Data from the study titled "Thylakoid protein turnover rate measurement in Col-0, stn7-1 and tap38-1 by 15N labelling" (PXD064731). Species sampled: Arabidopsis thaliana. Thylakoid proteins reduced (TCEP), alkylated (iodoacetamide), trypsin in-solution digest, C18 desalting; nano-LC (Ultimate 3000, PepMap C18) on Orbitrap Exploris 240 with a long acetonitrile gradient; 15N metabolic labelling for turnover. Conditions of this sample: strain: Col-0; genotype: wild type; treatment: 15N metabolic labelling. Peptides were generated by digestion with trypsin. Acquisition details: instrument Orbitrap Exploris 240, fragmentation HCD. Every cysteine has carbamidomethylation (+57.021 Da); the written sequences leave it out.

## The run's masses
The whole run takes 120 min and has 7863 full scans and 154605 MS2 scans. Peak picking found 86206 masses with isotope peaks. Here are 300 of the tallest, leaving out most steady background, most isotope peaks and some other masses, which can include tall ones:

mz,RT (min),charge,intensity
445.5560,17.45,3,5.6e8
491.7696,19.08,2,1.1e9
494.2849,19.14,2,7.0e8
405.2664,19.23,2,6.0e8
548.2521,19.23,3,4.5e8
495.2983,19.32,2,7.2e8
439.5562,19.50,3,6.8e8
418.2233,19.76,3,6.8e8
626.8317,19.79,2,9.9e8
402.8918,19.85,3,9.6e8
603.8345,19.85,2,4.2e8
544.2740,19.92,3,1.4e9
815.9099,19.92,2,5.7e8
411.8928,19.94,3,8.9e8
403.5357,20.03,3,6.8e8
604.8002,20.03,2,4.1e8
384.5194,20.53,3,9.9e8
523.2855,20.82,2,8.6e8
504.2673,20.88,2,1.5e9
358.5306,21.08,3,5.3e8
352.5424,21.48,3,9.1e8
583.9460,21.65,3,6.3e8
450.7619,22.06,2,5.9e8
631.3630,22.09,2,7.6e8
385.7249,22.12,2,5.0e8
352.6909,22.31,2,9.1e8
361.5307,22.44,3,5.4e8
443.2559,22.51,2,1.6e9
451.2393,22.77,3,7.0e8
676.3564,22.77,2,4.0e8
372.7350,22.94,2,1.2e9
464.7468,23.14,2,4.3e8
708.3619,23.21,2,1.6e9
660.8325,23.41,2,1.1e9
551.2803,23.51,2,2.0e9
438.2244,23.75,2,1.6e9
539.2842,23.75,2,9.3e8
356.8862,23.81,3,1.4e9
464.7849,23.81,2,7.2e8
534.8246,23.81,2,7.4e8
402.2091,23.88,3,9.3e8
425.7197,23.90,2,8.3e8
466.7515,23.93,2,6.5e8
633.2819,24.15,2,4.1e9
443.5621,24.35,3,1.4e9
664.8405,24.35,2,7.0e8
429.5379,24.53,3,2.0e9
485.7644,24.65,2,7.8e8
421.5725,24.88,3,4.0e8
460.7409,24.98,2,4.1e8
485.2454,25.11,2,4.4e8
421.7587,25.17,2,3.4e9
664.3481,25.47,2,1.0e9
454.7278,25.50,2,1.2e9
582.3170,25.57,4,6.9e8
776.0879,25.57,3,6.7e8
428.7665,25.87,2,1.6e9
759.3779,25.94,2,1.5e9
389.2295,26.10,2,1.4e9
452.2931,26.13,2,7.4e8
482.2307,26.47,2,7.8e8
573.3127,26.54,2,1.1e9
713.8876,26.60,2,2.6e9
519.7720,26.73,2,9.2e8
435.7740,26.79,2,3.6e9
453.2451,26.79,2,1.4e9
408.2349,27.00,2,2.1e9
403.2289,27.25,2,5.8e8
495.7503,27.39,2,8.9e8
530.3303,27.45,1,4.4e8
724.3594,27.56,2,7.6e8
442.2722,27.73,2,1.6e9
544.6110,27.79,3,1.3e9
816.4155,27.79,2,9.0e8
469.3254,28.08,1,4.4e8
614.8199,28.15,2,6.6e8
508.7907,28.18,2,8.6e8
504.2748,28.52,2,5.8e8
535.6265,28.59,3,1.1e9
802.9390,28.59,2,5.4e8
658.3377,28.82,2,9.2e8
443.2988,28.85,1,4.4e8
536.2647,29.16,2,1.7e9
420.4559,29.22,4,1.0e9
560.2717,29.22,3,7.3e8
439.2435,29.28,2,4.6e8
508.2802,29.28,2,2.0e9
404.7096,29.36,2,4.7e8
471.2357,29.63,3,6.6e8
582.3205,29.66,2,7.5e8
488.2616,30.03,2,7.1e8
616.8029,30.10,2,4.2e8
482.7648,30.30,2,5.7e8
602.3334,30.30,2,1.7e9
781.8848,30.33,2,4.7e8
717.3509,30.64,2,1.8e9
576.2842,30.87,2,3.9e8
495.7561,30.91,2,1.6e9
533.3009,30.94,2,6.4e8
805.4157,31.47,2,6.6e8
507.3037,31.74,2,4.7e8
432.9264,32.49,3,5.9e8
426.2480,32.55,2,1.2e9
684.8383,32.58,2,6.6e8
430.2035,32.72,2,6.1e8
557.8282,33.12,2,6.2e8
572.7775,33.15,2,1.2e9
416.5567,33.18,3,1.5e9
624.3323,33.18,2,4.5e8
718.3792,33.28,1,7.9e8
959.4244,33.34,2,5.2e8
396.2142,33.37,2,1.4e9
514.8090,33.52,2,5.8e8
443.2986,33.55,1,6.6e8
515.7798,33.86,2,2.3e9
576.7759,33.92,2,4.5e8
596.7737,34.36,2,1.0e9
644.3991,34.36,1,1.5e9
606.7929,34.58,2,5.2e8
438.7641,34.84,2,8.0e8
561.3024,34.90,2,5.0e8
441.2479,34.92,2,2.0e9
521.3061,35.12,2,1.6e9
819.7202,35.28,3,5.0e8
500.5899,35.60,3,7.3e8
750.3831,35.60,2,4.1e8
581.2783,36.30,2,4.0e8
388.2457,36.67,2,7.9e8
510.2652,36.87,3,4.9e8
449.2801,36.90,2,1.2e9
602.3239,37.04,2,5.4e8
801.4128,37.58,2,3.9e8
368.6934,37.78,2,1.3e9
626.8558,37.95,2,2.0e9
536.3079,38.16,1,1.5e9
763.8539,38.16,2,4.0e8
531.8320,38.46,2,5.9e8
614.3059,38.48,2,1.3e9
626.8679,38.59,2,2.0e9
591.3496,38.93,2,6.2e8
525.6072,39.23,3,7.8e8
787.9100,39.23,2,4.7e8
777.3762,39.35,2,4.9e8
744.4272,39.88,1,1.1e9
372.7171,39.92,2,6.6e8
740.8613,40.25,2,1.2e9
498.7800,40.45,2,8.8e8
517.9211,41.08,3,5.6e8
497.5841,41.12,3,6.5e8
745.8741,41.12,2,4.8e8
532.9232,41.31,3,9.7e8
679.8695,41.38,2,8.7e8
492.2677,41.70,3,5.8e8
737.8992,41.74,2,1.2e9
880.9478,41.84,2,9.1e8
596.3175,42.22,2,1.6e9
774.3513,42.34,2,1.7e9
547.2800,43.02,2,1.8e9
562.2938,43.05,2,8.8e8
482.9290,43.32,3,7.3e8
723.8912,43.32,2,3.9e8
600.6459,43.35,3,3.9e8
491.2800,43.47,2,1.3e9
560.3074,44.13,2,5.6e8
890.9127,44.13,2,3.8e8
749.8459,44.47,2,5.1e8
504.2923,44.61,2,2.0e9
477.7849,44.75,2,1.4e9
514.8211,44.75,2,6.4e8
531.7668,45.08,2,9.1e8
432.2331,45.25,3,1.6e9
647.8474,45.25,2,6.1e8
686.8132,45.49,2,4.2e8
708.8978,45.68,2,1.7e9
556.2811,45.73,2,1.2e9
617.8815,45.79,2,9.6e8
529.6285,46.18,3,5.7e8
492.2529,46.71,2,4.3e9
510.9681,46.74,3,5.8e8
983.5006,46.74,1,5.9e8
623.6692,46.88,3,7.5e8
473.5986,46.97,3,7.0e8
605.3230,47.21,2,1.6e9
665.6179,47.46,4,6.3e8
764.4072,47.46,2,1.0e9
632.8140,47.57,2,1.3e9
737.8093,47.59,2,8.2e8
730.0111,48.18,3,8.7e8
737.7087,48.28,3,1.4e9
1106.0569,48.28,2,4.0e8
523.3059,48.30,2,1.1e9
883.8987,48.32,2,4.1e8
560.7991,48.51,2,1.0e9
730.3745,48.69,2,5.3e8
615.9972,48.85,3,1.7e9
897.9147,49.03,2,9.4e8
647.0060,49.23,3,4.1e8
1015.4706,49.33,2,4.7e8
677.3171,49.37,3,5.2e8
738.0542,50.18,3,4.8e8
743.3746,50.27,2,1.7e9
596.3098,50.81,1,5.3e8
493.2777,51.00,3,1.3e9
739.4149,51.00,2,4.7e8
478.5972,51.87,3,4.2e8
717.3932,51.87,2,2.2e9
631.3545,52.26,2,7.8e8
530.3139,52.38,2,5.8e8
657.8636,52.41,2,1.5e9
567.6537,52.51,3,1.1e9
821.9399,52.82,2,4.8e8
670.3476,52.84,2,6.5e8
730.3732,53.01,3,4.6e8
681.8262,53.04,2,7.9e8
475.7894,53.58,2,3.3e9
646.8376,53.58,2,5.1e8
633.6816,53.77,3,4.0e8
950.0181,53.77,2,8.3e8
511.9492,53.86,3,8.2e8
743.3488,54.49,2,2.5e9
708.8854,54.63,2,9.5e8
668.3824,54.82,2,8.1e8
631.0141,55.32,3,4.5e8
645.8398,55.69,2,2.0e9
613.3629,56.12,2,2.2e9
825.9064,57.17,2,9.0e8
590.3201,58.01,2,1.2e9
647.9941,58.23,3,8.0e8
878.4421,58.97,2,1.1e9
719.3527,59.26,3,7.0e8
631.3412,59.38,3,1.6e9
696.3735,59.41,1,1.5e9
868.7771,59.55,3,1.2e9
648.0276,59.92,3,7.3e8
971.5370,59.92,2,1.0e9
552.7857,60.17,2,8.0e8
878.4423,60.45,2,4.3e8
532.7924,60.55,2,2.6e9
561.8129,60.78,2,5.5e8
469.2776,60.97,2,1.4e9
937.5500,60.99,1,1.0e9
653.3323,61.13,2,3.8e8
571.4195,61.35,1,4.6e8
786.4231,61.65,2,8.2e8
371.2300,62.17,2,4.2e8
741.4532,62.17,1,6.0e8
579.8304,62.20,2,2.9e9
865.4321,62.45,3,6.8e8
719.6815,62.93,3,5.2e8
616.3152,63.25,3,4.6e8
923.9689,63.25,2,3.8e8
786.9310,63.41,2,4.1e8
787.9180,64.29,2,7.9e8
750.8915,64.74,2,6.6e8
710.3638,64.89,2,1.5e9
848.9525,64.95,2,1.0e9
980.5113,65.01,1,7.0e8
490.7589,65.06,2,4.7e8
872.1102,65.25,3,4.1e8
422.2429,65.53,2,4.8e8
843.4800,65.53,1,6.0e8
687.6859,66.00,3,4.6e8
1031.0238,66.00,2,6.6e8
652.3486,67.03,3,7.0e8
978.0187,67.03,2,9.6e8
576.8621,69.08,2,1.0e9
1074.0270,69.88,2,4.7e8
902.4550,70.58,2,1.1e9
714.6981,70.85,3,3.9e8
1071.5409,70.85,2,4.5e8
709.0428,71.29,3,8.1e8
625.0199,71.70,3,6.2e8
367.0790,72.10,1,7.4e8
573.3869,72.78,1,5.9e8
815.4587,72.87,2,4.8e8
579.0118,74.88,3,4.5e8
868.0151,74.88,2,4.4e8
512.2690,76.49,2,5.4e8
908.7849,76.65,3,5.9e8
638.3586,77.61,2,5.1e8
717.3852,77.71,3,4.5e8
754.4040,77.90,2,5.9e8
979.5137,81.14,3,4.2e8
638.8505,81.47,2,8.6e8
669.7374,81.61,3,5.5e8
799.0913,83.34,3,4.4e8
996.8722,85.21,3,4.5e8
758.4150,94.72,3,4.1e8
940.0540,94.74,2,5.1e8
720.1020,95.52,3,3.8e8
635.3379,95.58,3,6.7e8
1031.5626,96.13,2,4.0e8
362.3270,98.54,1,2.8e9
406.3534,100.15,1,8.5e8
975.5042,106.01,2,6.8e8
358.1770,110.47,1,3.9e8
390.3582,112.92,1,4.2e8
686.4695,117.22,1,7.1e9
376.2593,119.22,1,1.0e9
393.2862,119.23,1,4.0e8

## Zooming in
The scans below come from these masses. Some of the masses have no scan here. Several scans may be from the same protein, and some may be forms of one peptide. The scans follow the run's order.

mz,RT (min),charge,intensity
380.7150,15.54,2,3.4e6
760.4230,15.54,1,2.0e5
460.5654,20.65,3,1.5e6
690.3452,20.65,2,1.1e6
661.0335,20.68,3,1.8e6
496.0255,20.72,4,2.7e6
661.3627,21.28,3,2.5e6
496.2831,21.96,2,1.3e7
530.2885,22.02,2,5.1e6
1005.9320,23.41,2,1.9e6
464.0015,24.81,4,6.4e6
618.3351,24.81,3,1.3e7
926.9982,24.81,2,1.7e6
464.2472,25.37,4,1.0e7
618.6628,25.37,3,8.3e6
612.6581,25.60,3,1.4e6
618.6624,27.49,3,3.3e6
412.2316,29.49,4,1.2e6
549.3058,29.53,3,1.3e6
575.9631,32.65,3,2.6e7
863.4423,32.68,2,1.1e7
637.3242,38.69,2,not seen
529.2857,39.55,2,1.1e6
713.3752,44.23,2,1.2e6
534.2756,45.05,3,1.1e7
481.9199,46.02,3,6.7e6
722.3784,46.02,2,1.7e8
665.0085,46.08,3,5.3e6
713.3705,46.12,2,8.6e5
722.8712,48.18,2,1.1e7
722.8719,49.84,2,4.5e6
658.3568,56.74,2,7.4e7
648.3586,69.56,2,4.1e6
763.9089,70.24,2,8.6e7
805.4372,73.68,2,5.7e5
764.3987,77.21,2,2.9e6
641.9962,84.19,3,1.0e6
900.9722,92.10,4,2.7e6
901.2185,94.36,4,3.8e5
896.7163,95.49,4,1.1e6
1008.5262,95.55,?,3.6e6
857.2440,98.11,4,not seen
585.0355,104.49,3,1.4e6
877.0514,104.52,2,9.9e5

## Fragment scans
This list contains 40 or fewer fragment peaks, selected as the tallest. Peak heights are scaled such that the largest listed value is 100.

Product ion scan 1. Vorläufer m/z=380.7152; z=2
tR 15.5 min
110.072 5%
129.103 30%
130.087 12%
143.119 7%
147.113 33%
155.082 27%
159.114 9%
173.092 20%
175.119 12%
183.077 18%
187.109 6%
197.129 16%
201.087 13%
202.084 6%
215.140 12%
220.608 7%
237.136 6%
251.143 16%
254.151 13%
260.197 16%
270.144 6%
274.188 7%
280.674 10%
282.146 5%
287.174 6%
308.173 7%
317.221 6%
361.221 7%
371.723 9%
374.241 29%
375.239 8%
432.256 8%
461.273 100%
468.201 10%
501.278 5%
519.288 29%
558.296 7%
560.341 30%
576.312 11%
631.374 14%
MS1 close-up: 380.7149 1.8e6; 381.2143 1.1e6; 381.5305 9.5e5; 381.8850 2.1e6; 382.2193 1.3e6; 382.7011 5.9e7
Candidate: EAVSGGLK
Confidence in the match: secure
Identified fragments:
129.103 → y1-H2O
130.087 → y1-NH3
147.113 → y1
159.114 → internal-VS-CO
173.092 → a2
183.077 → b2-H2O
187.109 → internal-VS
201.087 → b2
202.084 → internal-SGG
260.197 → y2
280.674 → y6++
282.146 → b3-H2O
317.221 → y3
374.241 → y4
461.273 → y5
560.341 → y6
631.374 → y7

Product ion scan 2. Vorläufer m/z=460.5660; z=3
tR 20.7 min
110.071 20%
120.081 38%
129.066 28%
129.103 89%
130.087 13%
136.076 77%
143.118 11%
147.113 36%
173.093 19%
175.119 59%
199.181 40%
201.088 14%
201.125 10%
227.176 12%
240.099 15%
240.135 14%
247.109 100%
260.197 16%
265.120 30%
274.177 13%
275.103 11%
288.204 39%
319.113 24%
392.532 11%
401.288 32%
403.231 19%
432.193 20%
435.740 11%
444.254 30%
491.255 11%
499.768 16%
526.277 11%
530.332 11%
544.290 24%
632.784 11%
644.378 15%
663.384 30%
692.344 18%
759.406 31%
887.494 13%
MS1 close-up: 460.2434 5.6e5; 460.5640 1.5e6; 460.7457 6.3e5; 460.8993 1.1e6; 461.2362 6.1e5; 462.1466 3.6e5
Candidate: EYAEKDNELIR
Confidence in the match: secure
Identified fragments:
136.076 → imm. Y
175.119 → y1
265.120 → a2
275.103 → b2-H2O
288.204 → y2
401.288 → y3
435.740 → y7-NH3++
444.254 → y7++
499.768 → y8-H2O++
530.332 → y4
544.290 → y9++
644.378 → y5
759.406 → y6
887.494 → y7

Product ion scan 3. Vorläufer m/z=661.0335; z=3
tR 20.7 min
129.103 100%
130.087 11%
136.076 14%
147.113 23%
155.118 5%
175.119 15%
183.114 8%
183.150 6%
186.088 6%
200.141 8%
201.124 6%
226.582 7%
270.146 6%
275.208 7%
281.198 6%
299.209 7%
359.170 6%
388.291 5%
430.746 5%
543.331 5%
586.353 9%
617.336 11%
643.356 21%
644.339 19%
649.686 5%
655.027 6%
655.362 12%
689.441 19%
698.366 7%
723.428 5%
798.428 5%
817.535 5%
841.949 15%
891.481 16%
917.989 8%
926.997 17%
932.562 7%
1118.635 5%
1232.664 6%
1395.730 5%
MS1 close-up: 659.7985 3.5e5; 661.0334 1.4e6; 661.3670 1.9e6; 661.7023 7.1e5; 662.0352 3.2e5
Candidate: KAVSTVYNGEDKPGFLKK
Confidence in the match: secure
Identified fragments:
129.103 → y1-H2O
130.087 → y1-NH3
136.076 → imm. Y
147.113 → y1
183.114 → b2-NH3
200.141 → b2
201.124 → internal-TV
275.208 → y2
281.198 → b3-H2O
299.209 → b3
388.291 → y3
543.331 → internal-PGFLK
586.353 → b6
655.027 → parent-H2O+++
655.362 → parent-NH3+++
689.441 → y6
698.366 → y12++
798.428 → y14++
817.535 → y7
841.949 → y15++
891.481 → y16++
917.989 → b17++
926.997 → y17++
932.562 → y8
1118.635 → y10
1232.664 → y11
1395.730 → y12

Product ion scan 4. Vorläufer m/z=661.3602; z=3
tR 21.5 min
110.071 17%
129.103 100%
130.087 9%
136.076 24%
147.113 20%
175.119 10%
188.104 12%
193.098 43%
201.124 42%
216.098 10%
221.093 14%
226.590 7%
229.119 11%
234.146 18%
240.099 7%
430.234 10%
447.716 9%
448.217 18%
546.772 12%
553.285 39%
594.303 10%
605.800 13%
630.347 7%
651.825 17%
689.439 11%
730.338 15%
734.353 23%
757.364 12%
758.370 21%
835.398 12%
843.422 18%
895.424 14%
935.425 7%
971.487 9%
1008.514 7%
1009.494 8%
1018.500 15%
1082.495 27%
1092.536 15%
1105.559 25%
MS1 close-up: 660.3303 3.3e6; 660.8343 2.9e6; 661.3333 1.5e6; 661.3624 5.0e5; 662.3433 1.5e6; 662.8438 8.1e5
Candidate: KAVSTVYN(+0.98)GEDKPGFLKK
Confidence in the match: outside chance
Identified fragments:
129.103 → y1-H2O
130.087 → y1-NH3
136.076 → imm. Y
147.113 → y1
689.439 → y6

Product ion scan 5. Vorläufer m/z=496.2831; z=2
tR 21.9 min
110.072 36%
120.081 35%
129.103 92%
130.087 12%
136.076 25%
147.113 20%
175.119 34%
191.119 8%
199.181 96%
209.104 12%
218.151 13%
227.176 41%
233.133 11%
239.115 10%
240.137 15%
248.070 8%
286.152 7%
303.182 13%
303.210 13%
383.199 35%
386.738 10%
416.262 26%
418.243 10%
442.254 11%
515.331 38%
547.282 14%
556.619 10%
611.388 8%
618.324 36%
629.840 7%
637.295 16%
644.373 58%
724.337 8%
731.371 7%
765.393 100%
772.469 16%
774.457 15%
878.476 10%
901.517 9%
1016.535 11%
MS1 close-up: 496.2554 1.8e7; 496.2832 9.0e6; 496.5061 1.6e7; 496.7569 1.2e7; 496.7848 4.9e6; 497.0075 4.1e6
Candidate: LLFAEDRK
Confidence in the match: secure
Identified fragments:
120.081 → imm. F
129.103 → y1-H2O
130.087 → y1-NH3
147.113 → y1
199.181 → a2
227.176 → b2
383.199 → y6++
418.243 → y3
547.282 → y4
618.324 → y5
765.393 → y6
878.476 → y7
Looks chimeric with: VNTHASNLEDEKEVLQR, charge 4, m/z 496.25; its peaks: y1 175.119, y3 416.262, y4 515.331, y5 644.373, b7 724.337, y6 772.469, y7 901.517, y8 1016.535

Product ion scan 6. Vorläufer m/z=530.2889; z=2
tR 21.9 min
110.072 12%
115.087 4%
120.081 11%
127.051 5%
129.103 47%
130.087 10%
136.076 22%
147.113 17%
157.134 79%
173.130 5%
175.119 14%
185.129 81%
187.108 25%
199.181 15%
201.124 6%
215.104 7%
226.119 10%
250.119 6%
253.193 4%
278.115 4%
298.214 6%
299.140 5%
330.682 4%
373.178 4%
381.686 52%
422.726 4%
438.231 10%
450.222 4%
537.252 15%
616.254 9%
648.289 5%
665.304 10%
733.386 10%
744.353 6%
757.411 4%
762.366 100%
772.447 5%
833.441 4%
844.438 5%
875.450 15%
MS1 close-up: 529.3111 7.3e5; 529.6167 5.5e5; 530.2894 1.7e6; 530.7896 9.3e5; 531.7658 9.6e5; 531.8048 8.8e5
Candidate: ALLPQSTSN(+0.98)K
Confidence in the match: probable
Identified fragments:
129.103 → y1-H2O
130.087 → y1-NH3
147.113 → y1
157.134 → a2
185.129 → b2
226.119 → internal-PQ
298.214 → b3
381.686 → y7++
438.231 → y8++
450.222 → y4
537.252 → y5
648.289 → y6-NH3
744.353 → y7-H2O
762.366 → y7
875.450 → y8

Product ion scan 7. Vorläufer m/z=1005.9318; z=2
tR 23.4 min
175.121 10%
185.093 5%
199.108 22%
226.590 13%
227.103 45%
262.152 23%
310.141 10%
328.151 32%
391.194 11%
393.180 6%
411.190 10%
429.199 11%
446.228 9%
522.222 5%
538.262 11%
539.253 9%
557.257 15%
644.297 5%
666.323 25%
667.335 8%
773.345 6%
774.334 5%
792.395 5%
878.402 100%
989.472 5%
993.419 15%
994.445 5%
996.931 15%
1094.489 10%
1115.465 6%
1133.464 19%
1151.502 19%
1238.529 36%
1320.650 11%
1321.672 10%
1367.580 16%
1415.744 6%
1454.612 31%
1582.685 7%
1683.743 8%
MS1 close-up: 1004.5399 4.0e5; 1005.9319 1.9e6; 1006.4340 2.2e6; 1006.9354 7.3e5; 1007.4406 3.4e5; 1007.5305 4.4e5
Candidate: PETTQSESGTDPDQFESR
Confidence in the match: secure
Identified fragments:
175.121 → y1
199.108 → a2
227.103 → b2
262.152 → y2
310.141 → b3-H2O
328.151 → b3
391.194 → y3
411.190 → b4-H2O
429.199 → b4
538.262 → y4
539.253 → b5-H2O
557.257 → b5
644.297 → b6
666.323 → y5
773.345 → b7
878.402 → y7
993.419 → y8
996.931 → parent-H2O++
1094.489 → y9
1115.465 → b11-H2O
1133.464 → b11
1151.502 → y10
1238.529 → y11
1367.580 → y12
1454.612 → y13
1582.685 → y14
1683.743 → y15

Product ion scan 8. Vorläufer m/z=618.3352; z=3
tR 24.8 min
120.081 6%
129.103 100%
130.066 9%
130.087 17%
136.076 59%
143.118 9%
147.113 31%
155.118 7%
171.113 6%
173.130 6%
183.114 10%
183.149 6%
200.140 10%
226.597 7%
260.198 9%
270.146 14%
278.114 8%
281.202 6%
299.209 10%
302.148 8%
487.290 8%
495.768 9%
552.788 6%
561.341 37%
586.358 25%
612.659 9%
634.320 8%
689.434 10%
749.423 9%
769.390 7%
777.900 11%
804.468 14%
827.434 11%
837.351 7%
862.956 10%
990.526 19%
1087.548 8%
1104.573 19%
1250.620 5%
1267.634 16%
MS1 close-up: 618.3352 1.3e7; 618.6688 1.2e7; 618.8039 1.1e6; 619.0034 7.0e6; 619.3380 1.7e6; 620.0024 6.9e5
Relative to scan 3, this peptide measures about 128.09 Da lighter. Shared peaks include scan 3's b2, b3, b6 and y1. Shifted by that mass: scan 3's y3 to 260.198 (y2 here), y6 to 561.341 (y5 here), y7 to 689.434 (y6 here), y8 to 804.468 (y7 here), y10 to 990.526 (y9 here).
Candidate: KAVSTVYNGEDKPGFLK
Confidence in the match: secure
Identified fragments:
120.081 → imm. F
129.103 → y1-H2O
130.087 → y1-NH3
136.076 → imm. Y
143.118 → internal-AV-CO
147.113 → y1
171.113 → internal-AV
183.114 → b2-NH3
200.140 → b2
260.198 → y2
278.114 → internal-YN
281.202 → b3-H2O
299.209 → b3
302.148 → internal-PGF
487.290 → b5
495.768 → y9++
552.788 → y10++
561.341 → y5
586.358 → b6
612.659 → parent-NH3+++
634.320 → y11++
689.434 → y6
749.423 → b7
769.390 → y14-NH3++
777.900 → y14++
804.468 → y7
827.434 → y15++
862.956 → y16++
990.526 → y9
1087.548 → y10-NH3
1104.573 → y10
1250.620 → y11-NH3
1267.634 → y11

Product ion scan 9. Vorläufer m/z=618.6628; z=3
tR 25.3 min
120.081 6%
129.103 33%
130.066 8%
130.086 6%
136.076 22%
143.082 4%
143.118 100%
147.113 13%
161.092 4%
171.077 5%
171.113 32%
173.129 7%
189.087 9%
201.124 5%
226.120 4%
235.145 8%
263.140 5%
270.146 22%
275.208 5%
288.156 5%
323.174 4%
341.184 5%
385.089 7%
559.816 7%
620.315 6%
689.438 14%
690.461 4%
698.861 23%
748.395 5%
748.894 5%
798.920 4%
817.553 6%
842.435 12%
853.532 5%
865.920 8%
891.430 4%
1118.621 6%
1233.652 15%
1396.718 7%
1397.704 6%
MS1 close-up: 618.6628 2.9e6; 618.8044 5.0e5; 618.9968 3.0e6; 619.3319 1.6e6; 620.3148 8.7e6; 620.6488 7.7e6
Relative to scan 3, this peptide measures about 127.11 Da lighter. The peaks in common include scan 3's y1, y2, y6 and y10.
Candidate: AVSTVYN(+0.98)GEDKPGFLKK
Confidence in the match: secure
Identified fragments:
120.081 → imm. F
129.103 → y1-H2O
130.086 → y1-NH3
136.076 → imm. Y
143.118 → a2
147.113 → y1
161.092 → internal-ST-CO
171.077 → internal-ST-H2O
171.113 → b2
173.129 → internal-TV-CO
189.087 → internal-ST
201.124 → internal-TV
235.145 → internal-VY-CO
263.140 → internal-VY
270.146 → internal-VST-H2O
275.208 → y2
288.156 → internal-VST
341.184 → b4-H2O
559.816 → y10++
689.438 → y6
698.861 → y12++
748.395 → y13++
748.894 → y13++ 13C
798.920 → y14++
842.435 → y15++
1118.621 → y10
1233.652 → y11
1396.718 → y12

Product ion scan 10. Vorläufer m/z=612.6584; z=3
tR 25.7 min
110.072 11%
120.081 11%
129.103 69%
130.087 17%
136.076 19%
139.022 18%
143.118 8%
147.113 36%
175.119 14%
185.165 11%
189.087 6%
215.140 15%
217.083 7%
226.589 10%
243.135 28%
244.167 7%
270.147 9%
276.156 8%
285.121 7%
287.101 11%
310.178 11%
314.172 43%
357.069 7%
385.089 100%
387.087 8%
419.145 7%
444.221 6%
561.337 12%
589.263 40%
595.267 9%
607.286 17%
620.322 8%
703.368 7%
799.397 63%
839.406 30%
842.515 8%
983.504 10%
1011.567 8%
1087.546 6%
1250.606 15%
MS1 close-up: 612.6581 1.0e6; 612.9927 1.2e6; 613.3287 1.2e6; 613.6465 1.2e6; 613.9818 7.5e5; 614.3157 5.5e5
Candidate: KAVSTVYN(-17.03)GEDKPGFLK
Confidence in the match: outside chance
Identified fragments:
120.081 → imm. F
129.103 → y1-H2O
130.087 → y1-NH3
136.076 → imm. Y
147.113 → y1
561.337 → y5
1087.546 → y10
1250.606 → y11

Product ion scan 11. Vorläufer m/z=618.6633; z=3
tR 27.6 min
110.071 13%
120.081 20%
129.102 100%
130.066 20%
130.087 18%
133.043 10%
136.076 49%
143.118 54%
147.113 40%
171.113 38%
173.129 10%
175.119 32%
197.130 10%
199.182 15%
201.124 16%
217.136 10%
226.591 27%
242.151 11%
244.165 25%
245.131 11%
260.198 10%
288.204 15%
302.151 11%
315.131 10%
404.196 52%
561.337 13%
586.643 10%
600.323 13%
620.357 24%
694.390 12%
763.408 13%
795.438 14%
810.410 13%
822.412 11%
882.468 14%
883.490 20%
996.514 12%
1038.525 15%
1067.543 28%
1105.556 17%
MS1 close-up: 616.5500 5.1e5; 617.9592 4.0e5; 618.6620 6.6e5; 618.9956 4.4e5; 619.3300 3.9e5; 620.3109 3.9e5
Relative to scan 8, the neutral mass is about 0.98 Da heavier. Recurring here: that scan's y1, y2 and y5. Shifted by that mass: scan 8's y10 to 1105.556.
Candidate: KAVSTVYN(+0.98)GEDKPGFLK
Confidence in the match: favoured
Identified fragments:
120.081 → imm. F
129.102 → y1-H2O
130.087 → y1-NH3
136.076 → imm. Y
147.113 → y1
260.198 → y2
561.337 → y5
1105.556 → y10

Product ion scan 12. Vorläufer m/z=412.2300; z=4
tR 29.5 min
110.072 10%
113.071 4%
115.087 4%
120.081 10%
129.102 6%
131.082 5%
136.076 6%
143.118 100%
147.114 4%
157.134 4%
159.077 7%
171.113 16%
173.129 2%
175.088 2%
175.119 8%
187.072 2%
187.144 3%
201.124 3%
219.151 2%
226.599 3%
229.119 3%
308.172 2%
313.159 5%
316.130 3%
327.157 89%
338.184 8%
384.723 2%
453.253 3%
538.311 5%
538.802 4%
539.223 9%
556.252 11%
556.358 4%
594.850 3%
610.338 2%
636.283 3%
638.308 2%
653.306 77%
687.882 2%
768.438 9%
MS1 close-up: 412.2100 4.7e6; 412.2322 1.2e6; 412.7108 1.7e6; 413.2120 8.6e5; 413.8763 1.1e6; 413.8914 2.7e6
Candidate: GTLDAIGLHPDGPVKR
Confidence in the match: probable
Identified fragments:
110.072 → imm. H
131.082 → a2
159.077 → b2
175.119 → y1
384.723 → y7++
453.253 → y8++
538.311 → y10++
556.358 → y5
594.850 → y11++
687.882 → y13++
768.438 → y7

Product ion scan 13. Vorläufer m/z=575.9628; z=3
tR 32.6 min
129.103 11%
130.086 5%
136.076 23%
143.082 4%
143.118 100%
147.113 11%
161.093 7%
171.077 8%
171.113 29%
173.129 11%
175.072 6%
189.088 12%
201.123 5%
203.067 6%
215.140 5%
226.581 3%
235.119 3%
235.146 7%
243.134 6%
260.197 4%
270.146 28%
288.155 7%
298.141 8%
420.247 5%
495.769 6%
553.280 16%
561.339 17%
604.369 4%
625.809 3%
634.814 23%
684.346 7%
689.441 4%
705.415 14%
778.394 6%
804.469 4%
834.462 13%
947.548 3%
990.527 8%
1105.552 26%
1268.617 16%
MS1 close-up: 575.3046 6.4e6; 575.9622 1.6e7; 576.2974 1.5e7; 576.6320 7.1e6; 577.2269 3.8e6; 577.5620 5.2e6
Relative to scan 9, this peptide measures about 128.10 Da lighter. The peaks in common include scan 9's b2 and y1. Moved by the same mass, divided by the ion's charge: scan 9's y6 to 561.339 (y5 here), y10 to 990.527 (y9 here), y10++ to 495.769 (y9++ here), y11 to 1105.552 (y10 here), y12 to 1268.617 (y11 here).
Candidate: AVSTVYN(+0.98)GEDKPGFLK
Confidence in the match: secure
Identified fragments:
129.103 → y1-H2O
130.086 → y1-NH3
136.076 → imm. Y
143.118 → a2
147.113 → y1
161.093 → internal-ST-CO
171.077 → internal-ST-H2O
171.113 → b2
173.129 → internal-TV-CO
189.088 → internal-ST
201.123 → internal-TV
260.197 → y2
270.146 → internal-VST-H2O
288.155 → internal-VST
495.769 → y9++
553.280 → y10++
561.339 → y5
625.809 → y11-H2O++
634.814 → y11++
684.346 → y12++
689.441 → y6
778.394 → y14++
804.469 → y7
990.527 → y9
1105.552 → y10
1268.617 → y11

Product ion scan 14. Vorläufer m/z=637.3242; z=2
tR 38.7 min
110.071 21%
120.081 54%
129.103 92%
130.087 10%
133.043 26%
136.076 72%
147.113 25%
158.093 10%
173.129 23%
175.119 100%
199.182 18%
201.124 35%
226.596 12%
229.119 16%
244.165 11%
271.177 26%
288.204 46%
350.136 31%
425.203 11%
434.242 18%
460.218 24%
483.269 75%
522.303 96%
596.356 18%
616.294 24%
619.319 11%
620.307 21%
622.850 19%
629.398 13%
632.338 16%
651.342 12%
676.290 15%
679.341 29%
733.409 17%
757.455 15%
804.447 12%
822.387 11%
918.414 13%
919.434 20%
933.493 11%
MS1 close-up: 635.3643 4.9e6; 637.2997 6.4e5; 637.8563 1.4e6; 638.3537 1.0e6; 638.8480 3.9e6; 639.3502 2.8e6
Candidate: TDDNAQLLDIR
Confidence in the match: favoured
Identified fragments:
158.093 → y1-NH3
175.119 → y1
271.177 → y2-NH3
288.204 → y2
629.398 → y5
757.455 → y6

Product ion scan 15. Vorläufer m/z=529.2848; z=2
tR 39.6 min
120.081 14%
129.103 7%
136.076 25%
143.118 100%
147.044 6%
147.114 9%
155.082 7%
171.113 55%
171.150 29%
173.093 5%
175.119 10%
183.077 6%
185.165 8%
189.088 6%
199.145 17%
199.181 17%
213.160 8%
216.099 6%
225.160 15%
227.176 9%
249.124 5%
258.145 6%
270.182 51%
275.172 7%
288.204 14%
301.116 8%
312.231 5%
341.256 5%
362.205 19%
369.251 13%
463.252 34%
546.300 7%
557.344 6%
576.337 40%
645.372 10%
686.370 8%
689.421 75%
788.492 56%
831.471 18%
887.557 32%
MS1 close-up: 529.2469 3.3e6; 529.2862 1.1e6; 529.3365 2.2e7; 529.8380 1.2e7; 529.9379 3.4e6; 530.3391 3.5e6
Candidate: no peptide assigned

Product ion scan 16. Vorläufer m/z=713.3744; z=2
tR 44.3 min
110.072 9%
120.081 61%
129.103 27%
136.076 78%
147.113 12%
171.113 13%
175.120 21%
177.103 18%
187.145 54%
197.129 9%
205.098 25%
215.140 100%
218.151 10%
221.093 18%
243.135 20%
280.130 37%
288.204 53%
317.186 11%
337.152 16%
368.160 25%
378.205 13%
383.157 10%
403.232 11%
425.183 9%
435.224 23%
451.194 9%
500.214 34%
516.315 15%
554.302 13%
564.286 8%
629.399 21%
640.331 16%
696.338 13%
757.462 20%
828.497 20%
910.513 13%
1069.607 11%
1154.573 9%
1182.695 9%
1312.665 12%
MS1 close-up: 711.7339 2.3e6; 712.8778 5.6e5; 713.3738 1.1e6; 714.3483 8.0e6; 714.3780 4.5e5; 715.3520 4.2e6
Candidate: LGTD(-18.01)DNAQLLDIR
Confidence in the match: uncertain
Also possible: LGTDD(-18.01)NAQLLDIR, uncertain
Same sequence; the site is what is uncertain.
Identified fragments (best match):
171.113 → b2
175.120 → y1
288.204 → y2
403.232 → y3
516.315 → y4
629.399 → y5
757.462 → y6
828.497 → y7
1154.573 → y10
1312.665 → y12

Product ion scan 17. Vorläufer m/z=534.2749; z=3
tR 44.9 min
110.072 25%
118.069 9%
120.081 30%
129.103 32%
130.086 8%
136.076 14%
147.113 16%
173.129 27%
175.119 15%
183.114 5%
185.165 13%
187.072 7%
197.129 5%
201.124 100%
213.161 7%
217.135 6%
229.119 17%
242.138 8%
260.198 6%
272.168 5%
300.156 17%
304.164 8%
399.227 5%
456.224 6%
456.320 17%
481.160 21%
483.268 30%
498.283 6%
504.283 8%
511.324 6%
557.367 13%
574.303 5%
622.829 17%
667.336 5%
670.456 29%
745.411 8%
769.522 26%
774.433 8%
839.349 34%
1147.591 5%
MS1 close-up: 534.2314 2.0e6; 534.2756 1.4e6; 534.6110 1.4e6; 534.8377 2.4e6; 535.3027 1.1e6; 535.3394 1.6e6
Candidate: IDQPPFEYLSHVR
Confidence in the match: secure
Identified fragments:
110.072 → imm. H
120.081 → imm. F
136.076 → imm. Y
175.119 → y1
201.124 → a2
229.119 → b2
498.283 → y4
574.303 → y9++
622.829 → y10++
774.433 → y6
1147.591 → y9
Looks chimeric with: ADIVITPVIK, charge 2, m/z 534.84; its peaks: y1 147.113, b2 187.072, y2 260.198, b3 300.156, b4 399.227, y4 456.320, y5 557.367, y6 670.456, y7 769.522

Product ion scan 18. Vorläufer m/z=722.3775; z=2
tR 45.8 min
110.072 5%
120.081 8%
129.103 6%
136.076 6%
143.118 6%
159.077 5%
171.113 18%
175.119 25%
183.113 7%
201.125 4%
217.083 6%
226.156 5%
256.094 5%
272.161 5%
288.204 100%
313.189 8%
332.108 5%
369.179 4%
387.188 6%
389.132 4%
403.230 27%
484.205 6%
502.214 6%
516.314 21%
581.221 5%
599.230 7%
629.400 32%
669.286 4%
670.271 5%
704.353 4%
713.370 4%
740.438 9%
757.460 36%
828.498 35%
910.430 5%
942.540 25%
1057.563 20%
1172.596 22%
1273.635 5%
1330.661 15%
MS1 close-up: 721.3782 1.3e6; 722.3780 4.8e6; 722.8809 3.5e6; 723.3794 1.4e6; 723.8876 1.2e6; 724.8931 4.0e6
Candidate: LGTDDNAQLLDIR
Confidence in the match: secure
Identified fragments:
143.118 → a2
159.077 → internal-GT
171.113 → b2
175.119 → y1
217.083 → internal-TD
272.161 → b3
288.204 → y2
313.189 → internal-AQL
332.108 → internal-TDD
369.179 → b4-H2O
387.188 → b4
389.132 → internal-GTDD
403.230 → y3
484.205 → b5-H2O
502.214 → b5
516.314 → y4
599.230 → b6-NH3
629.400 → y5
669.286 → b7-H2O
670.271 → b7-NH3
713.370 → parent-H2O++
740.438 → y6-NH3
757.460 → y6
828.498 → y7
910.430 → b9-H2O
942.540 → y8
1057.563 → y9
1172.596 → y10
1273.635 → y11
1330.661 → y12

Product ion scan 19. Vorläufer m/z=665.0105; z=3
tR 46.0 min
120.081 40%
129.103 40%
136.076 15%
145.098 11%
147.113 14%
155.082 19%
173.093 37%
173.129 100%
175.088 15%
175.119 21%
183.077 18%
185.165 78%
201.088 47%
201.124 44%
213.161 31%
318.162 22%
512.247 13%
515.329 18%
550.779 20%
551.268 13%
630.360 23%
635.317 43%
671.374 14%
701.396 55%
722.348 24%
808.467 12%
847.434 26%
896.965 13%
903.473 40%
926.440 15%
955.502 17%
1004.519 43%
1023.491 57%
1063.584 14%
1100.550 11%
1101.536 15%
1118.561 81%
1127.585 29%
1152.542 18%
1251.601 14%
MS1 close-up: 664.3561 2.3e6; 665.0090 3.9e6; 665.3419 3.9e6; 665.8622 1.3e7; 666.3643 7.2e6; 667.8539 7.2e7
Candidate: EAVSGGLKVEPGFSPFSER
Confidence in the match: secure
Identified fragments:
120.081 → imm. F
173.093 → a2
175.119 → y1
183.077 → b2-H2O
201.088 → b2
318.162 → y5++
512.247 → y9++
635.317 → y5
722.348 → y6
847.434 → y16++
896.965 → y17++
926.440 → y8
1023.491 → y9
1152.542 → y10
1251.601 → y11

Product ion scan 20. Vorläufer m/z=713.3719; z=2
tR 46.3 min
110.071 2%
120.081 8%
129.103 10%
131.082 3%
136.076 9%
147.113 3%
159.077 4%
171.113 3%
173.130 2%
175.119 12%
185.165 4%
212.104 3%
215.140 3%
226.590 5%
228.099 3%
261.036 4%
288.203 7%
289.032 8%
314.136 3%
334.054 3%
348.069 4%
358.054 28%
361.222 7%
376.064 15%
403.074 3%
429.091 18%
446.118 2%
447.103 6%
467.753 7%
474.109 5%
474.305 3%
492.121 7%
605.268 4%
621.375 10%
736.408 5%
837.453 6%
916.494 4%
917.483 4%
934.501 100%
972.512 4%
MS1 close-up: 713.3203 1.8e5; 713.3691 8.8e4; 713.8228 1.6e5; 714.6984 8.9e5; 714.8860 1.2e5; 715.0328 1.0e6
Candidate: no peptide assigned

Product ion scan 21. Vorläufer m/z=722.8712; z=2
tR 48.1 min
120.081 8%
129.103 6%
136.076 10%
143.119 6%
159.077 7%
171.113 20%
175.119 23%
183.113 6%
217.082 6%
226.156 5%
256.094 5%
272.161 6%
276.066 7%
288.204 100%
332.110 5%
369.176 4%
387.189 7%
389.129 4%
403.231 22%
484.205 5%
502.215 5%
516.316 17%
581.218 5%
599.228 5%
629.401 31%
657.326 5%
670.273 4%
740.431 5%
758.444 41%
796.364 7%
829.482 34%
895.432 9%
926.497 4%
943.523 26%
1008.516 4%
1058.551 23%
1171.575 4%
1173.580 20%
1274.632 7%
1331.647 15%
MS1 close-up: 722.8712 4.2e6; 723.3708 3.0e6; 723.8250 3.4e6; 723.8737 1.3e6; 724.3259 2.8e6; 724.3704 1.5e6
Compared with scan 18, this peptide measures about 0.99 Da heavier. Recurring here: that scan's b3, b4, b5, y1, y2, y3, y4 and y5. Shifted by that mass: that scan's y6 to 758.444, y7 to 829.482, y8 to 943.523, y9 to 1058.551, y10 to 1173.580.
Candidate: LGTDDNAQ(+0.98)LLDIR
Confidence in the match: secure
Identified fragments:
143.119 → a2
159.077 → internal-GT
171.113 → b2
175.119 → y1
217.082 → internal-TD
272.161 → b3
288.204 → y2
332.110 → internal-TDD
369.176 → b4-H2O
387.189 → b4
389.129 → internal-GTDD
403.231 → y3
484.205 → b5-H2O
502.215 → b5
516.316 → y4
599.228 → b6-NH3
629.401 → y5
657.326 → y12-H2O++
670.273 → b7-NH3
740.431 → y6-H2O
758.444 → y6
829.482 → y7
926.497 → y8-NH3
943.523 → y8
1058.551 → y9
1173.580 → y10
1274.632 → y11
1331.647 → y12

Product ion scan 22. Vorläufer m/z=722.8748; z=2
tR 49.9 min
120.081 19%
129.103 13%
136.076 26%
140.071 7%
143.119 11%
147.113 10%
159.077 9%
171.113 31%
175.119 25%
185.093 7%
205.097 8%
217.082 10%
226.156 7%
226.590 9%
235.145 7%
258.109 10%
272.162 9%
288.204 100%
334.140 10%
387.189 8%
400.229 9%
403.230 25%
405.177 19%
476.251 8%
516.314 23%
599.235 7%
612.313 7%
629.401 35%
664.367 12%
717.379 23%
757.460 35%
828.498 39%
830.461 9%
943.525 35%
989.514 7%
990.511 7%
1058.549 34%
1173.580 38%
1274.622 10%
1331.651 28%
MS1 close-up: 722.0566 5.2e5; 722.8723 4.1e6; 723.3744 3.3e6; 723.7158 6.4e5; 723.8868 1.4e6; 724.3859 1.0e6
Same precursor as scan 21, but 2 min later. A modification may sit on another residue here, which would move the fragments between the two sites. The peaks in common include scan 21's y3, y4, y5, y8, y9, y10, y11 and y12.
Candidate: LGTDDN(+0.98)AQLLDIR
Confidence in the match: secure
Identified fragments:
143.119 → a2
159.077 → internal-GT
171.113 → b2
175.119 → y1
217.082 → internal-TD
272.162 → b3
288.204 → y2
387.189 → b4
403.230 → y3
516.314 → y4
599.235 → b6-H2O
629.401 → y5
757.460 → y6
828.498 → y7
943.525 → y8
1058.549 → y9
1173.580 → y10
1274.622 → y11
1331.651 → y12

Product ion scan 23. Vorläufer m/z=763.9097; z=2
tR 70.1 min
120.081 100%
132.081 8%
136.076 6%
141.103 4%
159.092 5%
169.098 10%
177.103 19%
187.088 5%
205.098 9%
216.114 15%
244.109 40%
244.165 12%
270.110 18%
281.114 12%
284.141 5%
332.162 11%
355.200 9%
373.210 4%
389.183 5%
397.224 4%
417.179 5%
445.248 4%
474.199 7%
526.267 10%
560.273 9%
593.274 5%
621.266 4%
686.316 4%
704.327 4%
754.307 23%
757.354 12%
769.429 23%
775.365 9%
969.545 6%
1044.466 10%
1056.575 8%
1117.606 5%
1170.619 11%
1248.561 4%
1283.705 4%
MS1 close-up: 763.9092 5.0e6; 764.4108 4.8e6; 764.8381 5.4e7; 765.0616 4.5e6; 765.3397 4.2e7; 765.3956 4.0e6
Candidate: GWLNSSLPWIEPK
Confidence in the match: secure
Identified fragments:
159.092 → imm. W
216.114 → a2
244.109 → b2
244.165 → y2
355.200 → y3-H2O
373.210 → y3
397.224 → internal-LPW
526.267 → internal-PWIE
769.429 → y6
969.545 → y8
1056.575 → y9
1170.619 → y10
1283.705 → y11

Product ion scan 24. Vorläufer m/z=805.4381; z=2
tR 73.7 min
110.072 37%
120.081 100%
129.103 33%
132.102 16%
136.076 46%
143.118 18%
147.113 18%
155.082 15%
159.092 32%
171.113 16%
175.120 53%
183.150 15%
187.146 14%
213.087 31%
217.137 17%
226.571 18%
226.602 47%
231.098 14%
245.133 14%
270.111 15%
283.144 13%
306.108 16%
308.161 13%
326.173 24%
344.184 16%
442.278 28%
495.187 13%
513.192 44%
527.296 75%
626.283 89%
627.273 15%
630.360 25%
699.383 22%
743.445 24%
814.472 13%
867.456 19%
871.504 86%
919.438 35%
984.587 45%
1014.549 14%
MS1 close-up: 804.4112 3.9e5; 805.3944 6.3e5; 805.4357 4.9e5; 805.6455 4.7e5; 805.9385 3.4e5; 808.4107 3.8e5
Candidate: (-17.03)-QGTENLLGALSTPAVR
Confidence in the match: secure
Identified fragments:
175.120 → y1
270.111 → b3
442.278 → y4
495.187 → b5-H2O
513.192 → b5
626.283 → b6
630.360 → y6
743.445 → y7
814.472 → y8
871.504 → y9
984.587 → y10

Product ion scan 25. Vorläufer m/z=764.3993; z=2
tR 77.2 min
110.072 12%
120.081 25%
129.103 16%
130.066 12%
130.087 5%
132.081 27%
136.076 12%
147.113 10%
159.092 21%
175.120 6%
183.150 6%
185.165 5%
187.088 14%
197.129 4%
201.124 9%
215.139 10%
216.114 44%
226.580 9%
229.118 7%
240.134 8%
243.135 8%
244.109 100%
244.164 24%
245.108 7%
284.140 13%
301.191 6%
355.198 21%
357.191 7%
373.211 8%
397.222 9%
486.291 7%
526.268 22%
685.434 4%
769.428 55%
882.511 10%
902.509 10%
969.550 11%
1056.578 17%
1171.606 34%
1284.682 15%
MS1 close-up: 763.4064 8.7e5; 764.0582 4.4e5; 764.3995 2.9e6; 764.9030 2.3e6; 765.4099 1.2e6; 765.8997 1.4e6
Relative to scan 23, this peptide measures about 0.98 Da heavier. Recurring here: that scan's b2, y2, y3, y6, y8 and y9. Moved by the same mass: scan 23's y10 to 1171.606, y11 to 1284.682.
Candidate: GWLN(+0.98)SSLPWIEPK
Confidence in the match: secure
Identified fragments:
129.103 → y1-H2O
130.087 → y1-NH3
147.113 → y1
159.092 → imm. W
201.124 → internal-SL
215.139 → internal-IE-CO
216.114 → a2
229.118 → internal-LN(+0.98)
243.135 → internal-IE
244.109 → b2
244.164 → y2
284.140 → internal-PW
355.198 → y3-H2O
357.191 → b3
373.211 → y3
397.222 → internal-LPW
486.291 → y4
526.268 → internal-PWIE
769.428 → y6
882.511 → y7
969.550 → y8
1056.578 → y9
1171.606 → y10
1284.682 → y11

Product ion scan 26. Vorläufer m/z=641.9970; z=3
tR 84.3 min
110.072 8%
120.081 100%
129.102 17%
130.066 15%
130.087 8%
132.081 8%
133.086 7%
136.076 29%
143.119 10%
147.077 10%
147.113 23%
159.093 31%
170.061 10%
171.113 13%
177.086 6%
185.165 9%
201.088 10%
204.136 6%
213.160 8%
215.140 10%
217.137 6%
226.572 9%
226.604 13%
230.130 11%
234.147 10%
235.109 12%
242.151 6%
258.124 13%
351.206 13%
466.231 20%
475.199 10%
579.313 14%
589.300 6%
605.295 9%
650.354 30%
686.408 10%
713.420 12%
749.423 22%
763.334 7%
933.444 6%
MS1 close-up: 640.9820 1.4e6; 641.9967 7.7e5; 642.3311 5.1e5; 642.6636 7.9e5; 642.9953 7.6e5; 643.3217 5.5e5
Candidate: FDGNSELVAELVALN(+0.98)GFK
Confidence in the match: probable
Identified fragments:
120.081 → imm. F
129.102 → y1-H2O
130.087 → y1-NH3
143.119 → internal-VA-CO
147.113 → y1
171.113 → internal-VA
185.165 → internal-LV-CO
201.088 → internal-AE
213.160 → internal-LV
235.109 → a2
351.206 → y3
466.231 → y4
579.313 → y5
650.354 → y6
749.423 → y7
763.334 → b7
933.444 → b9

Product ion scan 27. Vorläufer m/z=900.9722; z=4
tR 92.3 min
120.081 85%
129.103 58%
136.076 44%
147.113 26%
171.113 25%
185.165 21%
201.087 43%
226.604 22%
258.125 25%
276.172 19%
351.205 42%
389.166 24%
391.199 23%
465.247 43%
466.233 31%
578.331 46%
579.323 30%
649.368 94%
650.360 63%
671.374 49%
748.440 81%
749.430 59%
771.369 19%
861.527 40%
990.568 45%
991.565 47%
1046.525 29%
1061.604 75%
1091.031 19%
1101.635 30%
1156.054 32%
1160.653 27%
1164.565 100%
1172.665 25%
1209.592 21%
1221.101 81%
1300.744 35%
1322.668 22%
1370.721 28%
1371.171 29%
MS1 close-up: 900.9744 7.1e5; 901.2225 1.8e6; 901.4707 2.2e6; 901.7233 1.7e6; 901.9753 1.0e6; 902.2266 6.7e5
Candidate: FKDPENTTLYILDKFDGNSELVAELVALNGFK
Confidence in the match: secure
Identified fragments:
120.081 → imm. F
129.103 → y1-H2O
136.076 → imm. Y
147.113 → y1
171.113 → internal-VA
201.087 → internal-AE
276.172 → b2
351.205 → y3
391.199 → b3
465.247 → y4
578.331 → y5
649.368 → y6
748.440 → y7
861.527 → y8
990.568 → y9
991.565 → y9 13C
1046.525 → b9
1061.604 → y10
1091.031 → b19-H2O++
1156.054 → b20-NH3++
1164.565 → b20++
1209.592 → b10
1221.101 → b21++
1322.668 → b11

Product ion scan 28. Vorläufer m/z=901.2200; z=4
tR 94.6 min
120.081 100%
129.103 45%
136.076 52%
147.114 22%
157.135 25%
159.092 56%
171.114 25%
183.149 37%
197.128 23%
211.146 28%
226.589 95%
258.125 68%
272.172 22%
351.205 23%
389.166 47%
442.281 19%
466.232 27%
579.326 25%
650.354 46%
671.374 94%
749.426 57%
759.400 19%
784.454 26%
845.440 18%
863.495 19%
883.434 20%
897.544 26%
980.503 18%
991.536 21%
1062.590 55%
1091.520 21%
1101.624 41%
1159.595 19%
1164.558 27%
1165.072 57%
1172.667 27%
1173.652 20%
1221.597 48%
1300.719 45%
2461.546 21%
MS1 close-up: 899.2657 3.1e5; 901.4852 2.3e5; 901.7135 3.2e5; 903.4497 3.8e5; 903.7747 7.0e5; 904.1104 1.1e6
Compared with scan 27, this peptide measures about 0.99 Da heavier. Shared peaks include that scan's b20++, y1 and y3. Moved by the same mass: scan 27's y4 to 466.232, y6 to 650.354, y7 to 749.426, y10 to 1062.590.
Candidate: FKDPENTTLYILDKFDGNSELVAELVALN(+0.98)GFK
Confidence in the match: probable
Identified fragments:
120.081 → imm. F
129.103 → y1-H2O
136.076 → imm. Y
147.114 → y1
351.205 → y3
466.232 → y4
650.354 → y6
749.426 → y7
1062.590 → y10
1091.520 → b19-NH3++
1164.558 → b20++

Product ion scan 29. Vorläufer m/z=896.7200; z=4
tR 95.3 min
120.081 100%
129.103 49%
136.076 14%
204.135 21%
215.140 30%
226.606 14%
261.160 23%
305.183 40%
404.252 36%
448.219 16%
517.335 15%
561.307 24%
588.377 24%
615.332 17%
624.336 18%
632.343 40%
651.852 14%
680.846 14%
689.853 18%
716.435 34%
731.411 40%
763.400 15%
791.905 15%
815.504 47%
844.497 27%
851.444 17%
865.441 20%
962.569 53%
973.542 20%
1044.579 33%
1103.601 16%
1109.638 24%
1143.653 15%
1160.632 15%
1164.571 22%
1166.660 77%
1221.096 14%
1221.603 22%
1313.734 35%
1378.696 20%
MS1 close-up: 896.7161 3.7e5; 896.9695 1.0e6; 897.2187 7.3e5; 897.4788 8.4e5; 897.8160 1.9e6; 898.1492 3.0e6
Candidate: FKDPENTTLYILDKFDGNSELVAELVALN(-17.03)GFK
Confidence in the match: uncertain
Identified fragments:
120.081 → imm. F
129.103 → y1-H2O
136.076 → imm. Y
448.219 → y4
561.307 → y5
632.343 → y6
731.411 → y7
844.497 → y8
973.542 → y9
1044.579 → y10
1143.653 → y11
1164.571 → b20++
1221.096 → b21++
1221.603 → b21++ 13C

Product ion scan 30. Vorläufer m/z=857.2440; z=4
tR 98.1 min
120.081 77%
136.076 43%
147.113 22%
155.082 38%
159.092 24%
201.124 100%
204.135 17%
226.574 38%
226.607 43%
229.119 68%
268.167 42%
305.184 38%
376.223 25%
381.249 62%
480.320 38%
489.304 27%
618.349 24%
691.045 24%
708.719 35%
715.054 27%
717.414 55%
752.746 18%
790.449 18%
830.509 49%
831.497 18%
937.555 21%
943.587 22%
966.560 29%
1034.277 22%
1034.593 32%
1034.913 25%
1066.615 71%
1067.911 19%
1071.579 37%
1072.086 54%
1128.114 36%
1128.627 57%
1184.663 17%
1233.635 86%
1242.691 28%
Candidate: VEPGFSPFSERINGRIAGLGLTALLLVELATGK
Confidence in the match: probable
Identified fragments:
120.081 → imm. F
147.113 → y1
201.124 → a2
204.135 → y2
229.119 → b2
305.184 → y3
376.223 → y4
489.304 → y5
618.349 → y6
717.414 → y7
830.509 → y8
943.587 → y9
1066.615 → y31+++

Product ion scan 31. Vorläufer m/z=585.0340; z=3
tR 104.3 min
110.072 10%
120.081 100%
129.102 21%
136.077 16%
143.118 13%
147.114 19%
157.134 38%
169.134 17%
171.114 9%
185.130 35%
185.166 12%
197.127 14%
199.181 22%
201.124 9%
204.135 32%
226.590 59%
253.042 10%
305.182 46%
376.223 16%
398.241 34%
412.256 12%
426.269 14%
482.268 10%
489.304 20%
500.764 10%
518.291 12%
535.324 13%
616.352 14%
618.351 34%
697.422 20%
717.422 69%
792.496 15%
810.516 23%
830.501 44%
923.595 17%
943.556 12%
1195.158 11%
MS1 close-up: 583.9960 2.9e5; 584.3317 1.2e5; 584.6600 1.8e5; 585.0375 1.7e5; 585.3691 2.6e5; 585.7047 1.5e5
Compared with scan 30, the neutral mass is about 1672.87 Da lighter. Recurring here: that scan's y1, y2, y3, y4, y5, y6, y7 and y8.
Candidate: IAGLGLTALLLVELATGK
Confidence in the match: secure
Identified fragments:
129.102 → y1-H2O
143.118 → internal-GL-CO
147.114 → y1
157.134 → a2
171.114 → internal-GL
185.130 → b2
204.135 → y2
305.182 → y3
376.223 → y4
412.256 → b5
489.304 → y5
618.351 → y6
697.422 → b8
717.422 → y7
792.496 → b9-H2O
810.516 → b9
830.501 → y8
923.595 → b10

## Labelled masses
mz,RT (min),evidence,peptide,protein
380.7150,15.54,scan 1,EAVSGGLK,hypothetical protein (A0A384KES6)
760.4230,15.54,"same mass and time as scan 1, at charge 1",EAVSGGLK,hypothetical protein (A0A384KES6)
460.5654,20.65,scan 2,EYAEKDNELIR,RPL7C
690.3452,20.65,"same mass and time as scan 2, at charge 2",EYAEKDNELIR,RPL7C
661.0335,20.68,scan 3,KAVSTVYNGEDKPGFLKK,STR4
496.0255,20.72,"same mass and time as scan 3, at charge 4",KAVSTVYNGEDKPGFLKK,STR4
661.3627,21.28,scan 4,KAVSTVYN(+0.98)GEDKPGFLKK (only a guess),"STR4, if the peptide is right"
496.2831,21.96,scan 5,LLFAEDRK,STR4
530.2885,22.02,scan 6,ALLPQSTSN(+0.98)K,STR4
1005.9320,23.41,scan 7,PETTQSESGTDPDQFESR,hypothetical protein (A0A384KES6)
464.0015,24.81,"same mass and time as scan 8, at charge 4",KAVSTVYNGEDKPGFLK,STR4
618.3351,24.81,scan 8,KAVSTVYNGEDKPGFLK,STR4
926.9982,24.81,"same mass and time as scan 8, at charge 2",KAVSTVYNGEDKPGFLK,STR4
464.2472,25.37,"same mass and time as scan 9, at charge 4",AVSTVYN(+0.98)GEDKPGFLKK,STR4
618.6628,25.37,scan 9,AVSTVYN(+0.98)GEDKPGFLKK,STR4
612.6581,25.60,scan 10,KAVSTVYN(-17.03)GEDKPGFLK (only a guess),"STR4, if the peptide is right"
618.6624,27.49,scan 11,KAVSTVYN(+0.98)GEDKPGFLK (uncertain),"STR4, if the peptide is right"
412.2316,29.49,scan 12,GTLDAIGLHPDGPVKR,Protein-lysine N-methyltransferase AT9943_LOCUS4789 (A0A7G2E4J1)
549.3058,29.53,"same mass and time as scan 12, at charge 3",GTLDAIGLHPDGPVKR,Protein-lysine N-methyltransferase AT9943_LOCUS4789 (A0A7G2E4J1)
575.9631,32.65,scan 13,AVSTVYN(+0.98)GEDKPGFLK,STR4
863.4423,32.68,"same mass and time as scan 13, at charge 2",AVSTVYN(+0.98)GEDKPGFLK,STR4
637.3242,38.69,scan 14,TDDNAQLLDIR (uncertain),"STR4, if the peptide is right"
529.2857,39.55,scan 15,unknown,-
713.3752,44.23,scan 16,LGTD(-18.01)DNAQLLDIR (site uncertain),STR4
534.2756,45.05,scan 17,IDQPPFEYLSHVR,Protein-lysine N-methyltransferase AT9943_LOCUS4789 (A0A7G2E4J1)
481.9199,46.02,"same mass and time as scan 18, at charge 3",LGTDDNAQLLDIR,STR4
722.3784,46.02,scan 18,LGTDDNAQLLDIR,STR4
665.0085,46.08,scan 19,EAVSGGLKVEPGFSPFSER,hypothetical protein (A0A384KES6)
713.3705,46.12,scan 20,unknown,-
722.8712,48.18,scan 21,LGTDDNAQ(+0.98)LLDIR,STR4
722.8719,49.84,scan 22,LGTDDN(+0.98)AQLLDIR,STR4
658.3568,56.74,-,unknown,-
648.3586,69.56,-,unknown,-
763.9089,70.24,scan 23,GWLNSSLPWIEPK,STR4
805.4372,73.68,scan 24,(-17.03)-QGTENLLGALSTPAVR,BCE2
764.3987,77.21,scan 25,GWLN(+0.98)SSLPWIEPK,STR4
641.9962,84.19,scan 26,FDGNSELVAELVALN(+0.98)GFK,STR4
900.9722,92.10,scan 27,FKDPENTTLYILDKFDGNSELVAELVALNGFK,STR4
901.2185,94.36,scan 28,FKDPENTTLYILDKFDGNSELVAELVALN(+0.98)GFK,STR4
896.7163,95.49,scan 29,FKDPENTTLYILDKFDGNSELVAELVALN(-17.03)GFK (only a guess),"STR4, if the peptide is right"
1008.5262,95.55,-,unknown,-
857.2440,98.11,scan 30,VEPGFSPFSERINGRIAGLGLTALLLVELATGK,hypothetical protein (A0A384KES6)
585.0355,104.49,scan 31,IAGLGLTALLLVELATGK,hypothetical protein (A0A384KES6)
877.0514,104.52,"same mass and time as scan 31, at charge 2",IAGLGLTALLLVELATGK,hypothetical protein (A0A384KES6)

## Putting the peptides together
- Scans 1, 7, 19, 30 and 31: 5 peptides of hypothetical protein (At3g12345, A0A384KES6). These scans cover residues 46-63 and 107-147 of its 186 residues.
- Scans 3, 5, 6, 8, 9, 13, 16, 18, 21, 22, 23, 25, 26, 27 and 28: 10 peptides of Rhodanese-like domain-containing protein 4, chloroplastic (STR4, Q9M158). These scans cover residues 142-154, 173-190, 195-226, 240-252, 317-324 and 353-362 of its 466 residues. Scans 4, 10, 11, 14 and 29 may belong here too.
- Scans 12 and 17: 2 peptides of Protein-lysine N-methyltransferase AT9943_LOCUS4789 (AT9943_LOCUS4789, A0A7G2E4J1). These scans cover residues 243-258 and 323-335 of its 623 residues.